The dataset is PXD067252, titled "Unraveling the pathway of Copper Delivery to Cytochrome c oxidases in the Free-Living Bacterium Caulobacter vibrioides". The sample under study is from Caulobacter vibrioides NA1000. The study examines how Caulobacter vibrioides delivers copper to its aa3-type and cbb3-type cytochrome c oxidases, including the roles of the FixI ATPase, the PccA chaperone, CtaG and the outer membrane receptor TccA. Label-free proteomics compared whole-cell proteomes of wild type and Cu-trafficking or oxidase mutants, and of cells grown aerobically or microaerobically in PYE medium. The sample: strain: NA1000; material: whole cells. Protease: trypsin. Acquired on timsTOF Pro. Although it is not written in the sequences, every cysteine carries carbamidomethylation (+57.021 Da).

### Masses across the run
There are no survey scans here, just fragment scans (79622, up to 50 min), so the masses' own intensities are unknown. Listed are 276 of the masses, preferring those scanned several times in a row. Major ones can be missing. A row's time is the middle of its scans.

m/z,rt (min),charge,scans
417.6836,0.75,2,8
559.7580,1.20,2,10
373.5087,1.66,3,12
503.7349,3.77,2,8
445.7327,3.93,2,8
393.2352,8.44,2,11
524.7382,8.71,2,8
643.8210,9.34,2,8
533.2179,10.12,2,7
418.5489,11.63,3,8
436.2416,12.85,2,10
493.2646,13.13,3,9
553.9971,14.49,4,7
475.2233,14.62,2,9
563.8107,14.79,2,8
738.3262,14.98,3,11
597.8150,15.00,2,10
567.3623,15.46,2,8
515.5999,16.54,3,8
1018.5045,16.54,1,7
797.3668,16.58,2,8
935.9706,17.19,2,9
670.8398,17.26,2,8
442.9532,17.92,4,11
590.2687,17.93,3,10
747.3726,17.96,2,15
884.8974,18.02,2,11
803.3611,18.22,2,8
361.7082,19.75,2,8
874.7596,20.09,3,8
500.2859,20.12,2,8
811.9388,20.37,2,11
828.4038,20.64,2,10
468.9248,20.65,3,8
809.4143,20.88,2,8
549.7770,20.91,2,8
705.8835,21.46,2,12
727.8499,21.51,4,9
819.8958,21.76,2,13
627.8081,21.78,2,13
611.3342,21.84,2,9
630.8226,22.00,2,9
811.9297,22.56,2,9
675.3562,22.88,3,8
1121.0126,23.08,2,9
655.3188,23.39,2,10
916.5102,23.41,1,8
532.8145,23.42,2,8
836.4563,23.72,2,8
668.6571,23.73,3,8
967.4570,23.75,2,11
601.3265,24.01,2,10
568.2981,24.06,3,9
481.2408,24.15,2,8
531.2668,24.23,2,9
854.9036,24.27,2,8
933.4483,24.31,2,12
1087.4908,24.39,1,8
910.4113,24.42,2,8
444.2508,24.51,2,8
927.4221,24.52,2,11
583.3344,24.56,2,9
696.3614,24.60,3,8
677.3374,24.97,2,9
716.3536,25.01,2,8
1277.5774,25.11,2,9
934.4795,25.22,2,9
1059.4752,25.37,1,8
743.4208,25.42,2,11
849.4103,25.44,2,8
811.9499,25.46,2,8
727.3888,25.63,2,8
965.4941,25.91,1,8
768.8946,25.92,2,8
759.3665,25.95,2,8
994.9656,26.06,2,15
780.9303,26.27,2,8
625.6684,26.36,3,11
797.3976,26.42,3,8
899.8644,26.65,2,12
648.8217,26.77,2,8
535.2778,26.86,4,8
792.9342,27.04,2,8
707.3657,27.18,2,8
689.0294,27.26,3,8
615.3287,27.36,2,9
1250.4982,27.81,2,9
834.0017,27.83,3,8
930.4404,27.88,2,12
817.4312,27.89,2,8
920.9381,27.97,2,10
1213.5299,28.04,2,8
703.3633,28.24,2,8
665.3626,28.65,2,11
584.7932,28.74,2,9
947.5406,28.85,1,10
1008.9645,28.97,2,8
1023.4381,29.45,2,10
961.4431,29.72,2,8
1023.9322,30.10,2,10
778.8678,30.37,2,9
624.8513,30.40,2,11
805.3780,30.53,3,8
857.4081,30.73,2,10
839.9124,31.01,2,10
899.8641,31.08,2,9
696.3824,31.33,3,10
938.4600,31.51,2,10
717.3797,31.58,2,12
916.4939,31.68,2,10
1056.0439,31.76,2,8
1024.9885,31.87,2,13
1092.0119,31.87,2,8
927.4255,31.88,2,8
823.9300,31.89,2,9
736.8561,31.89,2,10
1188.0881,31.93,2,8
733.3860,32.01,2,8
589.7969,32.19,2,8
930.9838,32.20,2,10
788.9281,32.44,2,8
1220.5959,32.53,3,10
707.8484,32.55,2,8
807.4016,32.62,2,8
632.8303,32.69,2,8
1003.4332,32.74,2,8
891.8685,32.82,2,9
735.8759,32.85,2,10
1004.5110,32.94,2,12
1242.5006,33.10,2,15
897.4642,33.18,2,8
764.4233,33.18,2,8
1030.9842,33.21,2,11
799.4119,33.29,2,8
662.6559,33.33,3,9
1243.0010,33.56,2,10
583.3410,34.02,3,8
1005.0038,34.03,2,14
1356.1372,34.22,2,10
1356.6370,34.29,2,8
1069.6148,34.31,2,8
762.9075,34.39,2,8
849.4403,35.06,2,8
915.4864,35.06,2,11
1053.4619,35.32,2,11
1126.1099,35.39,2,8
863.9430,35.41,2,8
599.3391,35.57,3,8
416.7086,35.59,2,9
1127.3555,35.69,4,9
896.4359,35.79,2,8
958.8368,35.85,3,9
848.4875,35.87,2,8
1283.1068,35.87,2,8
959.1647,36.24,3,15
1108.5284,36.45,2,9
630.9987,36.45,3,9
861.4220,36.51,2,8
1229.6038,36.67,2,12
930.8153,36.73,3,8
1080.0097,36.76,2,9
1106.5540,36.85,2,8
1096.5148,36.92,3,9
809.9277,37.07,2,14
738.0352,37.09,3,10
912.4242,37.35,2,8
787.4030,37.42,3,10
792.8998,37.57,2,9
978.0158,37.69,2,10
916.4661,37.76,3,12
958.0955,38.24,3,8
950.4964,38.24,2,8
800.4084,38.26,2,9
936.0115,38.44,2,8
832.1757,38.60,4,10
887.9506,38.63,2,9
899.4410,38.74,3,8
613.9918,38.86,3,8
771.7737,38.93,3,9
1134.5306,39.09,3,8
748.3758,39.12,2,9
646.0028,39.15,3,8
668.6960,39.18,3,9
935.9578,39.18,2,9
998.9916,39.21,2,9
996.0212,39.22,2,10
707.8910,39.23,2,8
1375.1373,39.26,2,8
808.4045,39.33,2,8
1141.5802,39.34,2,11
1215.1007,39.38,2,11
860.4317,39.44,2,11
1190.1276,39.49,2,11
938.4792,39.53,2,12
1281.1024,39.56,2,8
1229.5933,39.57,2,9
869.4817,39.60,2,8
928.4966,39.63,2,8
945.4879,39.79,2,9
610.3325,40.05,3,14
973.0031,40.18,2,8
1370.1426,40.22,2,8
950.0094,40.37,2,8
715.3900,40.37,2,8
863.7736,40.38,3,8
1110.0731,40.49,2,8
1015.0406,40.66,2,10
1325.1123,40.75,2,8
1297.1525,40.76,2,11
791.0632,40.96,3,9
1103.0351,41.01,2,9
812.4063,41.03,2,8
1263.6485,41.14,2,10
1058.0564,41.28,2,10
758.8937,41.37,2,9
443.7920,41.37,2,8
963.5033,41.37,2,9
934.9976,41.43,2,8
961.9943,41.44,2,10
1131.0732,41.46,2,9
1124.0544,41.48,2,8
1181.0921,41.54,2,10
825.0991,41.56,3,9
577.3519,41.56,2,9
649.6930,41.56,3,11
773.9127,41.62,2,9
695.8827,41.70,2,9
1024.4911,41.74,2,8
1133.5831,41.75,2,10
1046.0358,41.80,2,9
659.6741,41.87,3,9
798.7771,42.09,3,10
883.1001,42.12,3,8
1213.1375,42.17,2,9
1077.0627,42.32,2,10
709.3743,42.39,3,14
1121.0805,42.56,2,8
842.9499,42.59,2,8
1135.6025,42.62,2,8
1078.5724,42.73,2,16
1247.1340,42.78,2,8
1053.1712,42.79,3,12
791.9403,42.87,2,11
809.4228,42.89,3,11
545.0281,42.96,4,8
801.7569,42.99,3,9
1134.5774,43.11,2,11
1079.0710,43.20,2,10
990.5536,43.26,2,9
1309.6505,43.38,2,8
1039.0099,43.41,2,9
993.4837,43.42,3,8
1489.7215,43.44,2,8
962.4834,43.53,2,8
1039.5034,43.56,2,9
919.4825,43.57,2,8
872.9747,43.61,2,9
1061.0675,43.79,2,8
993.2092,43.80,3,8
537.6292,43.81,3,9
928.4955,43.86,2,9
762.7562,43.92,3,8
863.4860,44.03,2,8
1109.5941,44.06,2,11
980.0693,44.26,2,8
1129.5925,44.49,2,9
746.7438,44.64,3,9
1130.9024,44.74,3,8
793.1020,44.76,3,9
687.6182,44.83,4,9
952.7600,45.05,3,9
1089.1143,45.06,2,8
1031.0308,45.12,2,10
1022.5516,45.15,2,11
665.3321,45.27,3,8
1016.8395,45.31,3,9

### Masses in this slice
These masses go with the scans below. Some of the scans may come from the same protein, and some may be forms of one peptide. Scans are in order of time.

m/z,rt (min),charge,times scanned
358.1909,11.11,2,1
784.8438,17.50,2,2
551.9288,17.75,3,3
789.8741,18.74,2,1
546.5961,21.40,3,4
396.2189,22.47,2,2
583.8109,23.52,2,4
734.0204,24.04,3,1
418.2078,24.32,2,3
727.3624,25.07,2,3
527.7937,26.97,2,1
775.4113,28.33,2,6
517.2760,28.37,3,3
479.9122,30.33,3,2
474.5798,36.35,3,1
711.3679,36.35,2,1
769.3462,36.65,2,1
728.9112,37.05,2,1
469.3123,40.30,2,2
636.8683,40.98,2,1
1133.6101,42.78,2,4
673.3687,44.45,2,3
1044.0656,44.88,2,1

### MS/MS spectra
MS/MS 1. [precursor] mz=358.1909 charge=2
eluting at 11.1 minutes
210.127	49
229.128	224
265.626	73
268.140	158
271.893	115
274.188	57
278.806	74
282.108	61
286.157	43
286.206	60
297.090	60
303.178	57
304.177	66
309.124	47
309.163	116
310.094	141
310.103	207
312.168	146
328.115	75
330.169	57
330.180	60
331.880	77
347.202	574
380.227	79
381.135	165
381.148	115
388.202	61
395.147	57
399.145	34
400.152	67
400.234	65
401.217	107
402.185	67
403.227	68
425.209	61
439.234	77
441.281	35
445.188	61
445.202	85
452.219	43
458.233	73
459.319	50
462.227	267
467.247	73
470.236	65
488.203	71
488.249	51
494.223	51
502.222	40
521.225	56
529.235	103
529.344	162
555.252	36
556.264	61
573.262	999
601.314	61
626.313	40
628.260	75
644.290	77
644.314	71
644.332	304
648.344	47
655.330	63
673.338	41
Assignment: not identified

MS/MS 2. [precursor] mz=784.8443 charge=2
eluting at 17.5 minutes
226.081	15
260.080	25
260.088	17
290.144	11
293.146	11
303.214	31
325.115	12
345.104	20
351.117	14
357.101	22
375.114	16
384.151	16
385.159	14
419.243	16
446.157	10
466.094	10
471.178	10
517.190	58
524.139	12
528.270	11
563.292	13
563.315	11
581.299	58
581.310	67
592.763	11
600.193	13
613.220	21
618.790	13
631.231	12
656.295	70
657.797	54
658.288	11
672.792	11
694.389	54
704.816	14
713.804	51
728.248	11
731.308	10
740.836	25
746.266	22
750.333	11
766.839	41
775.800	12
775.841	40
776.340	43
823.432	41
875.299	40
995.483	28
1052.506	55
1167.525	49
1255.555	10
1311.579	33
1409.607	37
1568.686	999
Assignment: AADGSDGGDEIYDRK
Match probability: 0.99
From: Glycosyltransferase family 1 protein (CCNA_03922, A0A0H3J1H3)
Ions assigned:
int DGS 260.088
y2 303.214
int DGGD 345.104
int DGSD 375.114
b5-18 384.151
b6 517.190
y4-18 563.292
y4 581.310
b8-18 613.220
y11-18^2 618.790
b8 631.231
y12^2 656.295
y5 694.389
y13-18^2 704.816
y13^2 713.804
b9-18 728.248
b9 746.266
precursor-18^2 775.841
precursor-17^2 776.340
y6 823.432
b10 875.299
y8 995.483
y9 1052.506
y10 1167.525
y12 1311.579
y13-17 1409.607
precursor 1568.686

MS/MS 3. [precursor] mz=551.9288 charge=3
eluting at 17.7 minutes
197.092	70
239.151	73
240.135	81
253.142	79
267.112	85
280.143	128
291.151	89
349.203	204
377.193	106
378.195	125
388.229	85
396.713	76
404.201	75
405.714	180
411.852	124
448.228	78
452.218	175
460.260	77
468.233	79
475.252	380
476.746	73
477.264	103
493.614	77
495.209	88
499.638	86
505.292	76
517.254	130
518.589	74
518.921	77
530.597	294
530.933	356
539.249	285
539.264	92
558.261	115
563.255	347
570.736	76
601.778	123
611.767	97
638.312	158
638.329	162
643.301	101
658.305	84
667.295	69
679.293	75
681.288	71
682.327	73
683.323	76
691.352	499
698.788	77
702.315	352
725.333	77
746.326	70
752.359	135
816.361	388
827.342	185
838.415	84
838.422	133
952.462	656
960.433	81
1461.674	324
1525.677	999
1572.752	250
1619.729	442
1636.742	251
Assignment: KPAAHADFNYSTGM(+15.99)K
Match probability: 0.99
From: Cytochrome c2 (CCNA_03030, A0A0H3CC26)
Ions assigned:
int PAA 240.135
int AAH 280.143
int PAAH 377.193
int PAAHA 448.228
y4 452.218
y5-64 475.252
b5 505.292
precursor-64^3 530.597
precursor-64^3 13C 530.933
y5 539.249
b10^2 558.261
int PAAHAD 563.255
b11^2 601.778
y6-64 638.312
b12-18^2 643.301
y12^2 679.293
b7 691.352
y6 702.315
y7-64 752.359
y7 816.361
b8 838.422
b9 952.462
y14-64 1461.674
y14 1525.677

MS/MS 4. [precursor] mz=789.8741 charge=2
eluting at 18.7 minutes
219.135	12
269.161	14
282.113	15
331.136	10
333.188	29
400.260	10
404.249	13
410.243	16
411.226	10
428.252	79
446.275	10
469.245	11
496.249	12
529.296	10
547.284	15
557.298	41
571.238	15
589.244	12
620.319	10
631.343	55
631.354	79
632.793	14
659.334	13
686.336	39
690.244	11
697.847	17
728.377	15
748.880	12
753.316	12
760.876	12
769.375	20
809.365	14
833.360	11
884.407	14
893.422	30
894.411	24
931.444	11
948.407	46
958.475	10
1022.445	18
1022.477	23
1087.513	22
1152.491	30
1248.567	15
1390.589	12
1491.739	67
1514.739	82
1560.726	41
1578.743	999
Assignment: none found
Part of the spectrum fits: ADKLEEM(+15.99)NGQISAR (2+), giving y3 333.188, b4 428.252, y4 446.275, y6 631.354, b6 686.336

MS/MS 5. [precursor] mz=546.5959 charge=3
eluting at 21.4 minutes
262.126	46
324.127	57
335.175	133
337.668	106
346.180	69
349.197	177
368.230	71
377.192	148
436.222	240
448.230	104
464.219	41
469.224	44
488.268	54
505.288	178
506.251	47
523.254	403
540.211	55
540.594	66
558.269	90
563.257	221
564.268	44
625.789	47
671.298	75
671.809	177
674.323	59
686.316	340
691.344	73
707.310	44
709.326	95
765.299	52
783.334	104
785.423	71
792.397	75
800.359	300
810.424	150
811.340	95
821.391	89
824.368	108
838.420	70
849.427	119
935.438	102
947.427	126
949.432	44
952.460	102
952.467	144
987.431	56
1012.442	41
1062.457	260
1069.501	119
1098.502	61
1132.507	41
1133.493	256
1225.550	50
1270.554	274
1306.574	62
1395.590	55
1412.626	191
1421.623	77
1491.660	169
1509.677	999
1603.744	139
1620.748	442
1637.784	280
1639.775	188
Relative to scan 3, this peptide measures about 16.00 Da lighter. Recurring here: that scan's b5, b8, b9 and b10^2. Shifted by that mass, divided by the ion's charge: scan 3's y4 to 436.222, y5 to 523.254, y6 to 686.316, y7 to 800.359, y12^2 to 671.298.
Assignment: KPAAHADFNYSTGMK
Match probability: 0.99
From: Cytochrome c2 (CCNA_03030, A0A0H3CC26)
Ions assigned:
int HAD 324.127
y3 335.175
b7-17^2 337.668
b7^2 346.180
b4 368.230
int PAAH 377.192
y4 436.222
int PAAHA 448.230
b5 505.288
y5 523.254
int DFNY 540.211
precursor-18^3 540.594
b10^2 558.269
int PAAHAD 563.257
y12^2 671.298
b13-18^2 671.809
b7-17 674.323
y6 686.316
y7-17 783.334
y7 800.359
a8 810.424
b8-17 821.391
b8 838.420
b9-17 935.438
y8 947.427
b9 952.467
y9 1062.457
b10-17 1098.502
y10 1133.493
y11 1270.554
y13-17 1395.590
y13 1412.626
b14 1491.660
y14 1509.677
precursor 1637.784

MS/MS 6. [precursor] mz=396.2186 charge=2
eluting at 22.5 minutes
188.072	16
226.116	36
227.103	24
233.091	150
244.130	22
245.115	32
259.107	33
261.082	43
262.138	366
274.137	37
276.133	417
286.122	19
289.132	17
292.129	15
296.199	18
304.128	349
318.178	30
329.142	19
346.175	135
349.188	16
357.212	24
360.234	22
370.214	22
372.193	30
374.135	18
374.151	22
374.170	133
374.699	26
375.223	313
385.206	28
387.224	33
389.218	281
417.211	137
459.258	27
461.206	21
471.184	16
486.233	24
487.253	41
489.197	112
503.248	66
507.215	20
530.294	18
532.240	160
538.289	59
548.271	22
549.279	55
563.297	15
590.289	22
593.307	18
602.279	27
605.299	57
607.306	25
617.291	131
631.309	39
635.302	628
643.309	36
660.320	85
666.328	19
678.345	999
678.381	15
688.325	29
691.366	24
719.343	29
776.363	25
Assignment: not identified

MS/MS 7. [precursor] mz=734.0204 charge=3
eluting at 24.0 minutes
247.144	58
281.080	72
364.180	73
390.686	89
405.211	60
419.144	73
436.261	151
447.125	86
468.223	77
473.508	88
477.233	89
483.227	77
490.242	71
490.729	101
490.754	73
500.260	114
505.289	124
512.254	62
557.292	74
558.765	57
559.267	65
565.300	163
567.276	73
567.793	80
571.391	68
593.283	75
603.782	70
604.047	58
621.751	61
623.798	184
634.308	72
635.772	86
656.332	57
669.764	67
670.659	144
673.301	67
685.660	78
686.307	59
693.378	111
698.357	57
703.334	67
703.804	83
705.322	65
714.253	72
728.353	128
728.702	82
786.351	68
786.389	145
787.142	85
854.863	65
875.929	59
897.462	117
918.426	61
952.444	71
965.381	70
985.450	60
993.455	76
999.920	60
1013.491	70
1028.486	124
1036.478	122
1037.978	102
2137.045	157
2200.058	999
Against scan 5, the neutral mass is about 562.27 Da heavier. The peaks in common include scan 5's b5. Shifted by that mass, divided by the ion's charge: that scan's y3 to 897.462 (y8 here), y12^2 to 952.444 (y17^2 here).
Assignment: KPAAHADFNYSTGM(+15.99)KEFAAK
Match probability: 0.90
From: Cytochrome c2 (CCNA_03030, A0A0H3CC26)
Ions assigned:
y4 436.261
b9-17^2 468.223
y9-18^2 490.754
b5 505.289
y5 565.300
b11-17^2 593.283
y12-17^2 673.301
precursor-17^3 728.353
y8 897.462
y17^2 952.444
y19^2 1036.478
precursor 2200.058

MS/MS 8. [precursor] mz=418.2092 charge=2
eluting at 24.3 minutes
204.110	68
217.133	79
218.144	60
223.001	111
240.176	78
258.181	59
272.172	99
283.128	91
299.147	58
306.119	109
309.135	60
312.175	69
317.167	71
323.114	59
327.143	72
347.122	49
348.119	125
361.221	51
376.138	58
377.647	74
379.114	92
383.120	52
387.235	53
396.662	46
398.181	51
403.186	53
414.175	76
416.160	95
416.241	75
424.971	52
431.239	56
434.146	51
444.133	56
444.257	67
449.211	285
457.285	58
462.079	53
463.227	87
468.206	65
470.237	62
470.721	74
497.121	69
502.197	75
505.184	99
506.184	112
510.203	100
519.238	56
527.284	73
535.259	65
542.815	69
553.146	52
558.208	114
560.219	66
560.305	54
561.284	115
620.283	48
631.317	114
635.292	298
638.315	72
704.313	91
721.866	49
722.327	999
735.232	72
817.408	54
Assignment: ISWCAAK
Match probability: 0.95
From: ADP-heptose LPS heptosyltransferase (CCNA_01930, A0A0H3C9G5)
Ions assigned:
int SWC 434.146
y4 449.211
int SWCA 505.184
y5 635.292
y6-18 704.313
y6 722.327

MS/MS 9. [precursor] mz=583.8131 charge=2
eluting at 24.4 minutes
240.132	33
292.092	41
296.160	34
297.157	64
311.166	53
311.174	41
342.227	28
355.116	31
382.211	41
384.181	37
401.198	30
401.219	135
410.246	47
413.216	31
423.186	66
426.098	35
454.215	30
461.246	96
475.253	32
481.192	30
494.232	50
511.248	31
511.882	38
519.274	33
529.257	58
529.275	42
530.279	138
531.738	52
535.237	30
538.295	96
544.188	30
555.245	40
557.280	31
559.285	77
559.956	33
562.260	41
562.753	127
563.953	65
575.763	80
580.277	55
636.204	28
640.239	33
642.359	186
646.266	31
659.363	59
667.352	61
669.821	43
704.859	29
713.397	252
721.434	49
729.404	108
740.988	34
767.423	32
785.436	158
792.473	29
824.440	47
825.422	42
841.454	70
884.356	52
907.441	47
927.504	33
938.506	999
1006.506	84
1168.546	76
Assignment: EVPQALQPER
Match probability: 0.99
From: ADP-heptose LPS heptosyltransferase (CCNA_01930, A0A0H3C9G5)
Ions assigned:
int PQA 297.157
y3 401.219
y8-17^2 461.246
y4 529.275
y5 642.359
y6 713.397
y7 841.454
y8 938.506

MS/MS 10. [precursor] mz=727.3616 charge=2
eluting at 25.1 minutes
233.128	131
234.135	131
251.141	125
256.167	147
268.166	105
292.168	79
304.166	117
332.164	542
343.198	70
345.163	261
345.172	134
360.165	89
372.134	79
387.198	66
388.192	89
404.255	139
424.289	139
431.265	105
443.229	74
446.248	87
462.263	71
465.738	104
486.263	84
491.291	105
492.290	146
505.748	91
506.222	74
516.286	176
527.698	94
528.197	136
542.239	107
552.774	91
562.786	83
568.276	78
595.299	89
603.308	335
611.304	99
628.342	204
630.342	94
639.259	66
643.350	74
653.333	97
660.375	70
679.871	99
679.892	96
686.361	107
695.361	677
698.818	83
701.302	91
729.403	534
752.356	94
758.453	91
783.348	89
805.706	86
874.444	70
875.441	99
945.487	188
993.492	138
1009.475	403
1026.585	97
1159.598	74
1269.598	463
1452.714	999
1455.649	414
Assignment: IAM(+15.99)IAYM(+15.99)HSLGSK
Match probability: 0.99
From: Cytochrome c2 (CCNA_03030, A0A0H3CC26)
Ions assigned:
b3-64 268.166
a3 304.166
b3 332.164
int M(+15.99)HS 372.134
y7^2 388.192
y4 404.255
b5 516.286
y6 628.342
precursor-64^2 695.361
y8-64 874.444
y9 1009.475
y11 1269.598

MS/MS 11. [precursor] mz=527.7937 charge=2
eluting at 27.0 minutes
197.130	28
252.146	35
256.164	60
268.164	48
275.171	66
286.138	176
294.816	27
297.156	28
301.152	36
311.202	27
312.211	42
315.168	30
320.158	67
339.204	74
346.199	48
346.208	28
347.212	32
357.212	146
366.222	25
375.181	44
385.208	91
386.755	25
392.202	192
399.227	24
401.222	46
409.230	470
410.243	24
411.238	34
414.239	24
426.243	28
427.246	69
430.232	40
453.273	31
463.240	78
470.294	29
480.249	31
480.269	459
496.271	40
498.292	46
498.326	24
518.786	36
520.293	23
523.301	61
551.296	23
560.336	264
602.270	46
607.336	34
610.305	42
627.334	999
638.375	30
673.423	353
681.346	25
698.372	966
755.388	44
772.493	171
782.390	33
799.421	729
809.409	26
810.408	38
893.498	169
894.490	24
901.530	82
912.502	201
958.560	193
Assignment: AALTAFAPHR
Match probability: 0.99
From: Glycerol-3-phosphate dehydrogenase [NAD(P)+] (gpsA, P58141)
Ions assigned:
b3 256.164
int TAF 320.158
b4-18 339.204
b4 357.212
y3-17 392.202
y3 409.230
b5-18 410.243
y4-17 463.240
y4 480.269
precursor-18^2 518.786
y5-17 610.305
y5 627.334
y6-17 681.346
y6 698.372
y7-17 782.390
y7 799.421
y8-18 894.490
y8 912.502

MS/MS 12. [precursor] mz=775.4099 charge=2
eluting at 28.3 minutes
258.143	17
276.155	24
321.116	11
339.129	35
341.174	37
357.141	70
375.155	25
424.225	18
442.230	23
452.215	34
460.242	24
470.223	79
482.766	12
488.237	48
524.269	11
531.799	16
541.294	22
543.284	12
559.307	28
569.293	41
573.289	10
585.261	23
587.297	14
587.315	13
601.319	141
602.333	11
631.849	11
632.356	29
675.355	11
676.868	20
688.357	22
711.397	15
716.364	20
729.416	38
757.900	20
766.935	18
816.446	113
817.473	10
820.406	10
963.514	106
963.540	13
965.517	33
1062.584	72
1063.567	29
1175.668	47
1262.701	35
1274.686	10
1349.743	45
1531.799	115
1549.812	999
Assignment: EASSIVFSKPEVEK
Match probability: 0.99
From: Cytochrome c2 (CCNA_03030, A0A0H3CC26)
Ions assigned:
y2-18 258.143
y2 276.155
b4-18 357.141
b4 375.155
int SKPE 442.230
a5 460.242
b5-18 470.223
b5 488.237
y9^2 531.799
a6 559.307
b6-18 569.293
b6 587.297
y5 601.319
y11^2 631.849
y6-18 711.397
b7-18 716.364
y6 729.416
y7 816.446
y8 963.514
y9 1062.584
y10 1175.668
y11 1262.701
y12 1349.743
precursor 1549.812

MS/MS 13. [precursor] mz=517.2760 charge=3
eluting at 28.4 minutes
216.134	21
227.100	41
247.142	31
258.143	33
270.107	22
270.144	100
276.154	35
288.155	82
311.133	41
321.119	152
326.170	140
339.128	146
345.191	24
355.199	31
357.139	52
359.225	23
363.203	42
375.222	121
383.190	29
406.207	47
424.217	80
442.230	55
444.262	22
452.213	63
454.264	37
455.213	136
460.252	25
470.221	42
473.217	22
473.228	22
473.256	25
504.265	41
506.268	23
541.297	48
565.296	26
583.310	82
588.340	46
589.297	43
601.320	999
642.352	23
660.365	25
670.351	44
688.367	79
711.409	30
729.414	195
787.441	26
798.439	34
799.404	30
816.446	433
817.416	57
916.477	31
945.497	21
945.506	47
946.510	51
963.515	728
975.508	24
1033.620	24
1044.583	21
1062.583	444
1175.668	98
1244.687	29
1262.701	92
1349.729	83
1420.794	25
Same neutral mass as scan 12, in a different charge state and at about the same time. The peaks in common include that scan's y5, y6, y7, y8, y9, y10, y11 and y12.
Assignment: EASSIVFSKPEVEK
Match probability: 0.99
From: Cytochrome c2 (CCNA_03030, A0A0H3CC26)
Ions assigned:
int SK 216.134
y2-18 258.143
b3-18 270.107
int SSI-18 270.144
y2 276.154
int SSI 288.155
int PEV 326.170
int FSK-18 345.191
int KPE 355.199
b4-18 357.139
int FSK 363.203
y3 375.222
int SKPE 442.230
int KPEV 454.264
int PEVE 455.213
int FSKP 460.252
b5-18 470.221
y8-18^2 473.256
y4 504.265
y5-18 583.310
y10^2 588.340
y5 601.320
y6-18 711.409
y6 729.414
y7-18 798.439
y7 816.446
y8-18 945.506
y8-18 13C 946.510
y8 963.515
y9-18 1044.583
y9 1062.583
y10 1175.668
y11-18 1244.687
y11 1262.701
y12 1349.729

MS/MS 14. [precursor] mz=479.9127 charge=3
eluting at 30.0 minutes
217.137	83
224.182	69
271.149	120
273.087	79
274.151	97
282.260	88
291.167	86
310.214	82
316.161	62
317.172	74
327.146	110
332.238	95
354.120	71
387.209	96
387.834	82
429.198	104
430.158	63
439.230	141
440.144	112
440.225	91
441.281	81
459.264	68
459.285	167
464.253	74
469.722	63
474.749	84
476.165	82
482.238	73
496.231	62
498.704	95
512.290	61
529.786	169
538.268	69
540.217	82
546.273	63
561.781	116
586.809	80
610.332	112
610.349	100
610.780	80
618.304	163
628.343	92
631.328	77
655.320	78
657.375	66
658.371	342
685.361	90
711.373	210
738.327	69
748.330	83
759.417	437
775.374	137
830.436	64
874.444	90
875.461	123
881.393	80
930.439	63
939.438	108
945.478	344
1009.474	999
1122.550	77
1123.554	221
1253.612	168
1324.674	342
Relative to scan 10, this peptide measures about 15.99 Da lighter. Shared peaks include scan 10's y6 and y9. Moved by the same mass: that scan's y11 to 1253.612.
Assignment: IAMIAYM(+15.99)HSLGSK
Match probability: 0.99
From: Cytochrome c2 (CCNA_03030, A0A0H3CC26)
Ions assigned:
y3 291.167
y8^2 469.722
y9-18^2 496.231
y10-64^2 529.786
y10^2 561.781
y6-18 610.332
y11-18^2 618.304
y6 628.343
y7-64 711.373
y7 775.374
y8-64 874.444
y9-64 945.478
y9 1009.474
y10 1122.550
y11 1253.612

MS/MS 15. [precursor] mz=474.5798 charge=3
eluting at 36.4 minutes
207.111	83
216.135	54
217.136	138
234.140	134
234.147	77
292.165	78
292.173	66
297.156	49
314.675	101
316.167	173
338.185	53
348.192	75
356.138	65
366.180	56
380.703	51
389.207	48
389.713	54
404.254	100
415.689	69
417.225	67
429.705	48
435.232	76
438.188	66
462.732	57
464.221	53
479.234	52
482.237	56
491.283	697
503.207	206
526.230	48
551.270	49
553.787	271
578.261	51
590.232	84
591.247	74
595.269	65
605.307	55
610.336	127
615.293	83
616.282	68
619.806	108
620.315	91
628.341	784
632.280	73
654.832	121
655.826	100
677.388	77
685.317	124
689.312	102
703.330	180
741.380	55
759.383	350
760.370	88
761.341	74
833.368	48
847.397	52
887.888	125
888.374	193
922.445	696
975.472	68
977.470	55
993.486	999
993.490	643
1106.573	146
Relative to scan 14, this peptide measures about 16.00 Da lighter. The peaks in common include that scan's y6. Shifted by that mass, divided by the ion's charge: that scan's y7 to 759.383, y9 to 993.486, y10 to 1106.573, y10^2 to 553.787.
Assignment: IAMIAYMHSLGSK
Match probability: 0.99
From: Cytochrome c2 (CCNA_03030, A0A0H3CC26)
Ions assigned:
y2-18 216.135
y2 234.147
y6^2 314.675
b3 316.167
int HSL 338.185
int IAY 348.192
int MHS 356.138
y4 404.254
int MIAY 479.234
y5 491.283
int AYMH 503.207
y10^2 553.787
y6-18 610.336
y6 628.341
y12^2 654.832
y7-18 741.380
y7 759.383
y8 922.445
y9-18 975.472
y9 993.486
y10 1106.573

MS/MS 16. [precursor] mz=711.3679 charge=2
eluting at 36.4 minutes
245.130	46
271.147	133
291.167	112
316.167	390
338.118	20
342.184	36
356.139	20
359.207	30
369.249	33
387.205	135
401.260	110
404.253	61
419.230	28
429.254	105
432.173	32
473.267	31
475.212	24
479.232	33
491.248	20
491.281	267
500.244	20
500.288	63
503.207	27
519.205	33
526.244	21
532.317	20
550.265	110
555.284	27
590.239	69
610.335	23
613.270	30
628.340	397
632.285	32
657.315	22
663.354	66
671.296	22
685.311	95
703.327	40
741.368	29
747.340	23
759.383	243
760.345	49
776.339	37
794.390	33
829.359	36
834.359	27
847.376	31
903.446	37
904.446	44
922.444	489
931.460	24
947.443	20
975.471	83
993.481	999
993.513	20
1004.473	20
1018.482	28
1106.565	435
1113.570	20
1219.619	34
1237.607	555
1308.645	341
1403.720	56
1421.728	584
The same neutral mass as scan 15, in a different charge state and at about the same time. Recurring here: that scan's b3, y4, y5, y6, y7, y8, y9 and y10.
Assignment: IAMIAYMHSLGSK
Match probability: 0.99
From: Cytochrome c2 (CCNA_03030, A0A0H3CC26)
Ions assigned:
int MI 245.130
y3 291.167
b3 316.167
int MHS 356.139
int AMIA 387.205
a4 401.260
y4 404.253
b4 429.254
y5-18 473.267
int MIAY 479.232
y5 491.281
b5 500.288
int AYMH 503.207
int YMHS 519.205
y6-18 610.335
y6 628.340
b6 663.354
y7-18 741.368
y7 759.383
b7 794.390
y8-18 904.446
y8 922.444
b8 931.460
y9-18 975.471
y9 993.481
b9 1018.482
y10 1106.565
b10-18 1113.570
y11 1237.607
y12 1308.645
precursor 1421.728

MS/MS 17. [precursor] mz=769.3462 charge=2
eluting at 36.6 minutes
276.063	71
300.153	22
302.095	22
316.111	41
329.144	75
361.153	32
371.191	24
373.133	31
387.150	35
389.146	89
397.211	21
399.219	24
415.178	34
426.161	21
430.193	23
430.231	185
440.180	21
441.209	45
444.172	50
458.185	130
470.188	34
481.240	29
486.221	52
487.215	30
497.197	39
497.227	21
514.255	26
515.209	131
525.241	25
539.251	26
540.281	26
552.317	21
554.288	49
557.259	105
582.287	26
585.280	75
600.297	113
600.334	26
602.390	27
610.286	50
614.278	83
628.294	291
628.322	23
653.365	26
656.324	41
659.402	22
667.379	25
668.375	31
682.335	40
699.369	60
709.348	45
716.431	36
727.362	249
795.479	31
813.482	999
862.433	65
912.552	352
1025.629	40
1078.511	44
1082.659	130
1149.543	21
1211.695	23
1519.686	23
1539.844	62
Assignment: CDIASEFDGIPDAK
Match probability: 0.90
From: Glycosyltransferase family 1 protein (CCNA_03922, A0A0H3J1H3)
Ions assigned:
b2 276.063
a3 361.153
b3 389.146
y4 430.231
y6 600.334
y8 862.433
y10 1078.511
y11 1149.543

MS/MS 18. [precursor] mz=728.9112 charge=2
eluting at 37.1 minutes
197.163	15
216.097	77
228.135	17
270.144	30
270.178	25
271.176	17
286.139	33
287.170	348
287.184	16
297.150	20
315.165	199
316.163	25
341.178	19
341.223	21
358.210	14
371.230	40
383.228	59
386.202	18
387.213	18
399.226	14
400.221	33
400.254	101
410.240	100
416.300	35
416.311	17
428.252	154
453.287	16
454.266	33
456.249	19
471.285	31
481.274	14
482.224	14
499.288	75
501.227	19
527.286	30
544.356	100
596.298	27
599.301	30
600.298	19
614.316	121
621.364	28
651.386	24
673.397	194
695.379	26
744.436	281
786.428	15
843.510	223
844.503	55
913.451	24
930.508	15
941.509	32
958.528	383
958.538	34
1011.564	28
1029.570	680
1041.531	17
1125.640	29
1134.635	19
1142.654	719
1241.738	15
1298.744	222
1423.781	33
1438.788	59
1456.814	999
Assignment: SAGVLADVAEQLKR
Match probability: 0.99
From: Glycosyltransferase family 1 protein (CCNA_03922, A0A0H3J1H3)
Ions assigned:
b3 216.097
int AGV 228.135
int ADV 286.139
a4 287.170
b4-18 297.150
b4 315.165
int VLAD 399.226
a5 400.254
b5-18 410.240
y3 416.300
b5 428.252
b6-18 481.274
b6 499.288
y4 544.356
b7-18 596.298
b7 614.316
y11^2 621.364
y5 673.397
b8-18 695.379
y6 744.436
y7 843.510
b10 913.451
y8-17 941.509
y8 958.528
y9-18 1011.564
y9 1029.570
b11 1041.531
y10-17 1125.640
y10 1142.654
y11 1241.738
y12 1298.744
precursor 1456.814

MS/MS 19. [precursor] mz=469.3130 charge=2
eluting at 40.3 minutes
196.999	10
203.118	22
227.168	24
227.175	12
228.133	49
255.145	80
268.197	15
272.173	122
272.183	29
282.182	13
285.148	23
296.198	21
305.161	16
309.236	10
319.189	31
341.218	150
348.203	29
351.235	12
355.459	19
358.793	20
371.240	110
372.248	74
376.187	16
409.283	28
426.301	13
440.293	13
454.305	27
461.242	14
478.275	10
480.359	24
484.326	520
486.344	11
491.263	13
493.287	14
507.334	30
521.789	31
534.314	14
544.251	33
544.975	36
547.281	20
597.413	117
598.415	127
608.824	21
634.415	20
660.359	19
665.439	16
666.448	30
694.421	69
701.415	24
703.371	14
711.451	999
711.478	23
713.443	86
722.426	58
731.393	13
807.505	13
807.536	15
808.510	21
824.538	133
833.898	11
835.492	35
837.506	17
Assignment: LLNLLVPR
Match probability: 0.99
From: Uncharacterized protein (CCNA_03147, A0A0H3CE24)
Ions assigned:
b2 227.175
int LN 228.133
y2-17 255.145
y2 272.173
b3 341.218
y3 371.240
b4 454.305
y4 484.326
y5 597.413
b6 666.448
y6-17 694.421
y6 711.451
y7-17 807.505
y7 824.538

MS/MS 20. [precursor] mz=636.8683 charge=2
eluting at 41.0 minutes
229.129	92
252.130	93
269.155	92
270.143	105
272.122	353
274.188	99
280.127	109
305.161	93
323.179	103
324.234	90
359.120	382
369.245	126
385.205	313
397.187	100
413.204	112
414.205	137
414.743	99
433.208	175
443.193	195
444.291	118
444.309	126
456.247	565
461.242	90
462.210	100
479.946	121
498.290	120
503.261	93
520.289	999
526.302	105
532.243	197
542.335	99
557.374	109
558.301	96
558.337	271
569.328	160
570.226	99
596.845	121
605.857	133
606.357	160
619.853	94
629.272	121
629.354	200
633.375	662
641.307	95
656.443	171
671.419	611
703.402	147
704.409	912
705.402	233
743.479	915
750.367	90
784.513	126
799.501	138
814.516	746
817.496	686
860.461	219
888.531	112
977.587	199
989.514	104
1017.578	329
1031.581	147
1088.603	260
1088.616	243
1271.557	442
Assignment: AIAEAIAIPTFR
Match probability: 0.99
From: Glycerol-3-phosphate dehydrogenase [NAD(P)+] (gpsA, P58141)
Ions assigned:
y2-17 305.161
b4 385.205
b5 456.247
y4-17 503.261
y4 520.289
b6 569.328
y5 633.375
y6 704.409
y7 817.496
y8 888.531
y9 1017.578
y10 1088.616

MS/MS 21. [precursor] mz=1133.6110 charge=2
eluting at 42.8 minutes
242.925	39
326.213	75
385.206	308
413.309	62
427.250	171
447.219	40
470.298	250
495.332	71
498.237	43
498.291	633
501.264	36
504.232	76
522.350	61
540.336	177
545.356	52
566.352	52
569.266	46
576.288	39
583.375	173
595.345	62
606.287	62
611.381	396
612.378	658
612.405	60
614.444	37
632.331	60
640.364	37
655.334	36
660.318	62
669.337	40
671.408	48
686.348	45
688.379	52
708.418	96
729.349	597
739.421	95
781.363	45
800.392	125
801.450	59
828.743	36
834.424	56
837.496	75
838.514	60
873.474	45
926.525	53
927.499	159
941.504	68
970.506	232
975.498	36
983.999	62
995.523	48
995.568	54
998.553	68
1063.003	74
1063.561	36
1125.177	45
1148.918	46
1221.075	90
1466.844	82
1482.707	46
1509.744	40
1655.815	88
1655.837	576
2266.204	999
Assignment: AAELLLPAGPTYVGLAPGAGGQDK
Match probability: 0.90
From: ADP-heptose LPS heptosyltransferase (CCNA_01930, A0A0H3C9G5)
Ions assigned:
b4 385.206
y4 447.219
a5 470.298
b5 498.291
y5 504.232
b6 611.381
b7 708.418
y8 729.349
y9 800.392
y20^2 941.504
y11 970.506
b15 1466.844
y18 1655.837
precursor 2266.204

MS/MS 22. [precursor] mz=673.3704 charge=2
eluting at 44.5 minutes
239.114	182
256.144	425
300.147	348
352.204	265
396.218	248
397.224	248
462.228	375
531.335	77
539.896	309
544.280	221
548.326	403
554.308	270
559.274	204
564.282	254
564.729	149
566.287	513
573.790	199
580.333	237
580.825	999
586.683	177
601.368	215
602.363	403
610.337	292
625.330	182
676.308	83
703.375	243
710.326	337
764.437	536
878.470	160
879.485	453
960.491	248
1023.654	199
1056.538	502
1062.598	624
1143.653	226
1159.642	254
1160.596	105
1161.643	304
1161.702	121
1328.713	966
Assignment: WPLANYLELAR
Match probability: 0.99
From: ADP-heptose LPS heptosyltransferase (CCNA_01930, A0A0H3C9G5)
Ions assigned:
a2 256.144
b3 397.224
y10^2 580.333
y5 601.368
y6 764.437
y7 878.470
y9 1062.598
y10 1159.642

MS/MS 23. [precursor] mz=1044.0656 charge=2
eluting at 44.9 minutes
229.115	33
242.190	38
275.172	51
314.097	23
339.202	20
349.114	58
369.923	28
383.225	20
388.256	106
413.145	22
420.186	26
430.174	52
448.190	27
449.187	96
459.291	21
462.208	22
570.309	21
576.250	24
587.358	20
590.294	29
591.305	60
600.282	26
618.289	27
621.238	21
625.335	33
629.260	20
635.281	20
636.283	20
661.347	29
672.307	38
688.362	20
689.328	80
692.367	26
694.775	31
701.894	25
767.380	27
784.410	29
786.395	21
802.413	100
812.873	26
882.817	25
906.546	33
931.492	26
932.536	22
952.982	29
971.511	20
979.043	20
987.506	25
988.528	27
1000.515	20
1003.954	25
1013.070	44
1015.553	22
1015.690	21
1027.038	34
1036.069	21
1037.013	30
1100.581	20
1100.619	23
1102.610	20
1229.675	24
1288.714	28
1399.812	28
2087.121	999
Assignment: NM(+15.99)SVGLALGQGLTLEQALAGK
Match probability: 0.99
From: Glycerol-3-phosphate dehydrogenase [NAD(P)+] (gpsA, P58141)
Ions assigned:
y3 275.172
b3 349.114
y4 388.256
b4-18 430.174
b4 448.190
y5 459.291
y6 587.358
a6 590.294
b6-18 600.282
b6 618.289
b7-64 625.335
b7-17 672.307
b7 689.328
b8-18 784.410
b8 802.413
b10 987.506
y11 1100.619
precursor 2087.121

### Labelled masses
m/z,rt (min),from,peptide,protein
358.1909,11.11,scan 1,unassigned,-
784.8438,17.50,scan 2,AADGSDGGDEIYDRK,Glycosyltransferase family 1 protein (A0A0H3J1H3)
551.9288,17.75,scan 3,KPAAHADFNYSTGM(+15.99)K,Cytochrome c2 (A0A0H3CC26)
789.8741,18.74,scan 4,unassigned,-
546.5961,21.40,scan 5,KPAAHADFNYSTGMK,Cytochrome c2 (A0A0H3CC26)
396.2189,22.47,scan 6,unassigned,-
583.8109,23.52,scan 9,EVPQALQPER,ADP-heptose LPS heptosyltransferase (A0A0H3C9G5)
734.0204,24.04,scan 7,KPAAHADFNYSTGM(+15.99)KEFAAK,Cytochrome c2 (A0A0H3CC26)
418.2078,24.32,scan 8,ISWCAAK,ADP-heptose LPS heptosyltransferase (A0A0H3C9G5)
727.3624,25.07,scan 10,IAM(+15.99)IAYM(+15.99)HSLGSK,Cytochrome c2 (A0A0H3CC26)
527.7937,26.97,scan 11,AALTAFAPHR,gpsA
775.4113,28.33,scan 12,EASSIVFSKPEVEK,Cytochrome c2 (A0A0H3CC26)
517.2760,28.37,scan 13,EASSIVFSKPEVEK,Cytochrome c2 (A0A0H3CC26)
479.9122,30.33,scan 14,IAMIAYM(+15.99)HSLGSK,Cytochrome c2 (A0A0H3CC26)
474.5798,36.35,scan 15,IAMIAYMHSLGSK,Cytochrome c2 (A0A0H3CC26)
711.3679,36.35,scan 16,IAMIAYMHSLGSK,Cytochrome c2 (A0A0H3CC26)
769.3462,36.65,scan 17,CDIASEFDGIPDAK,Glycosyltransferase family 1 protein (A0A0H3J1H3)
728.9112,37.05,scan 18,SAGVLADVAEQLKR,Glycosyltransferase family 1 protein (A0A0H3J1H3)
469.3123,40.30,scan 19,LLNLLVPR,Uncharacterized protein (A0A0H3CE24)
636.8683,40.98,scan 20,AIAEAIAIPTFR,gpsA
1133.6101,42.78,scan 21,AAELLLPAGPTYVGLAPGAGGQDK,ADP-heptose LPS heptosyltransferase (A0A0H3C9G5)
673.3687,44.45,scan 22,WPLANYLELAR,ADP-heptose LPS heptosyltransferase (A0A0H3C9G5)
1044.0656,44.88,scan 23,NM(+15.99)SVGLALGQGLTLEQALAGK,gpsA

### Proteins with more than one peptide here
- Scans 2, 17 and 18: 3 peptides of Glycosyltransferase family 1 protein (CCNA_03922, A0A0H3J1H3). These scans cover residues 9-23, 276-289 and 336-349 of its 353 residues.
- Scans 3, 5, 7, 10, 12, 13, 14, 15 and 16: 4 peptides of Cytochrome c2 (CCNA_03030, A0A0H3CC26). These scans cover residues 25-38, 106-125 and 162-174 of its 228 residues.
- Scans 8, 9, 21 and 22: 4 peptides of ADP-heptose LPS heptosyltransferase (CCNA_01930, A0A0H3C9G5). These scans cover residues 36-42, 158-181, 183-193 and 220-229 of its 323 residues.
- Scans 11, 20 and 23: 3 peptides of Glycerol-3-phosphate dehydrogenase [NAD(P)+] (gpsA, P58141). These scans cover residues 87-96, 162-173 and 255-275 of its 331 residues.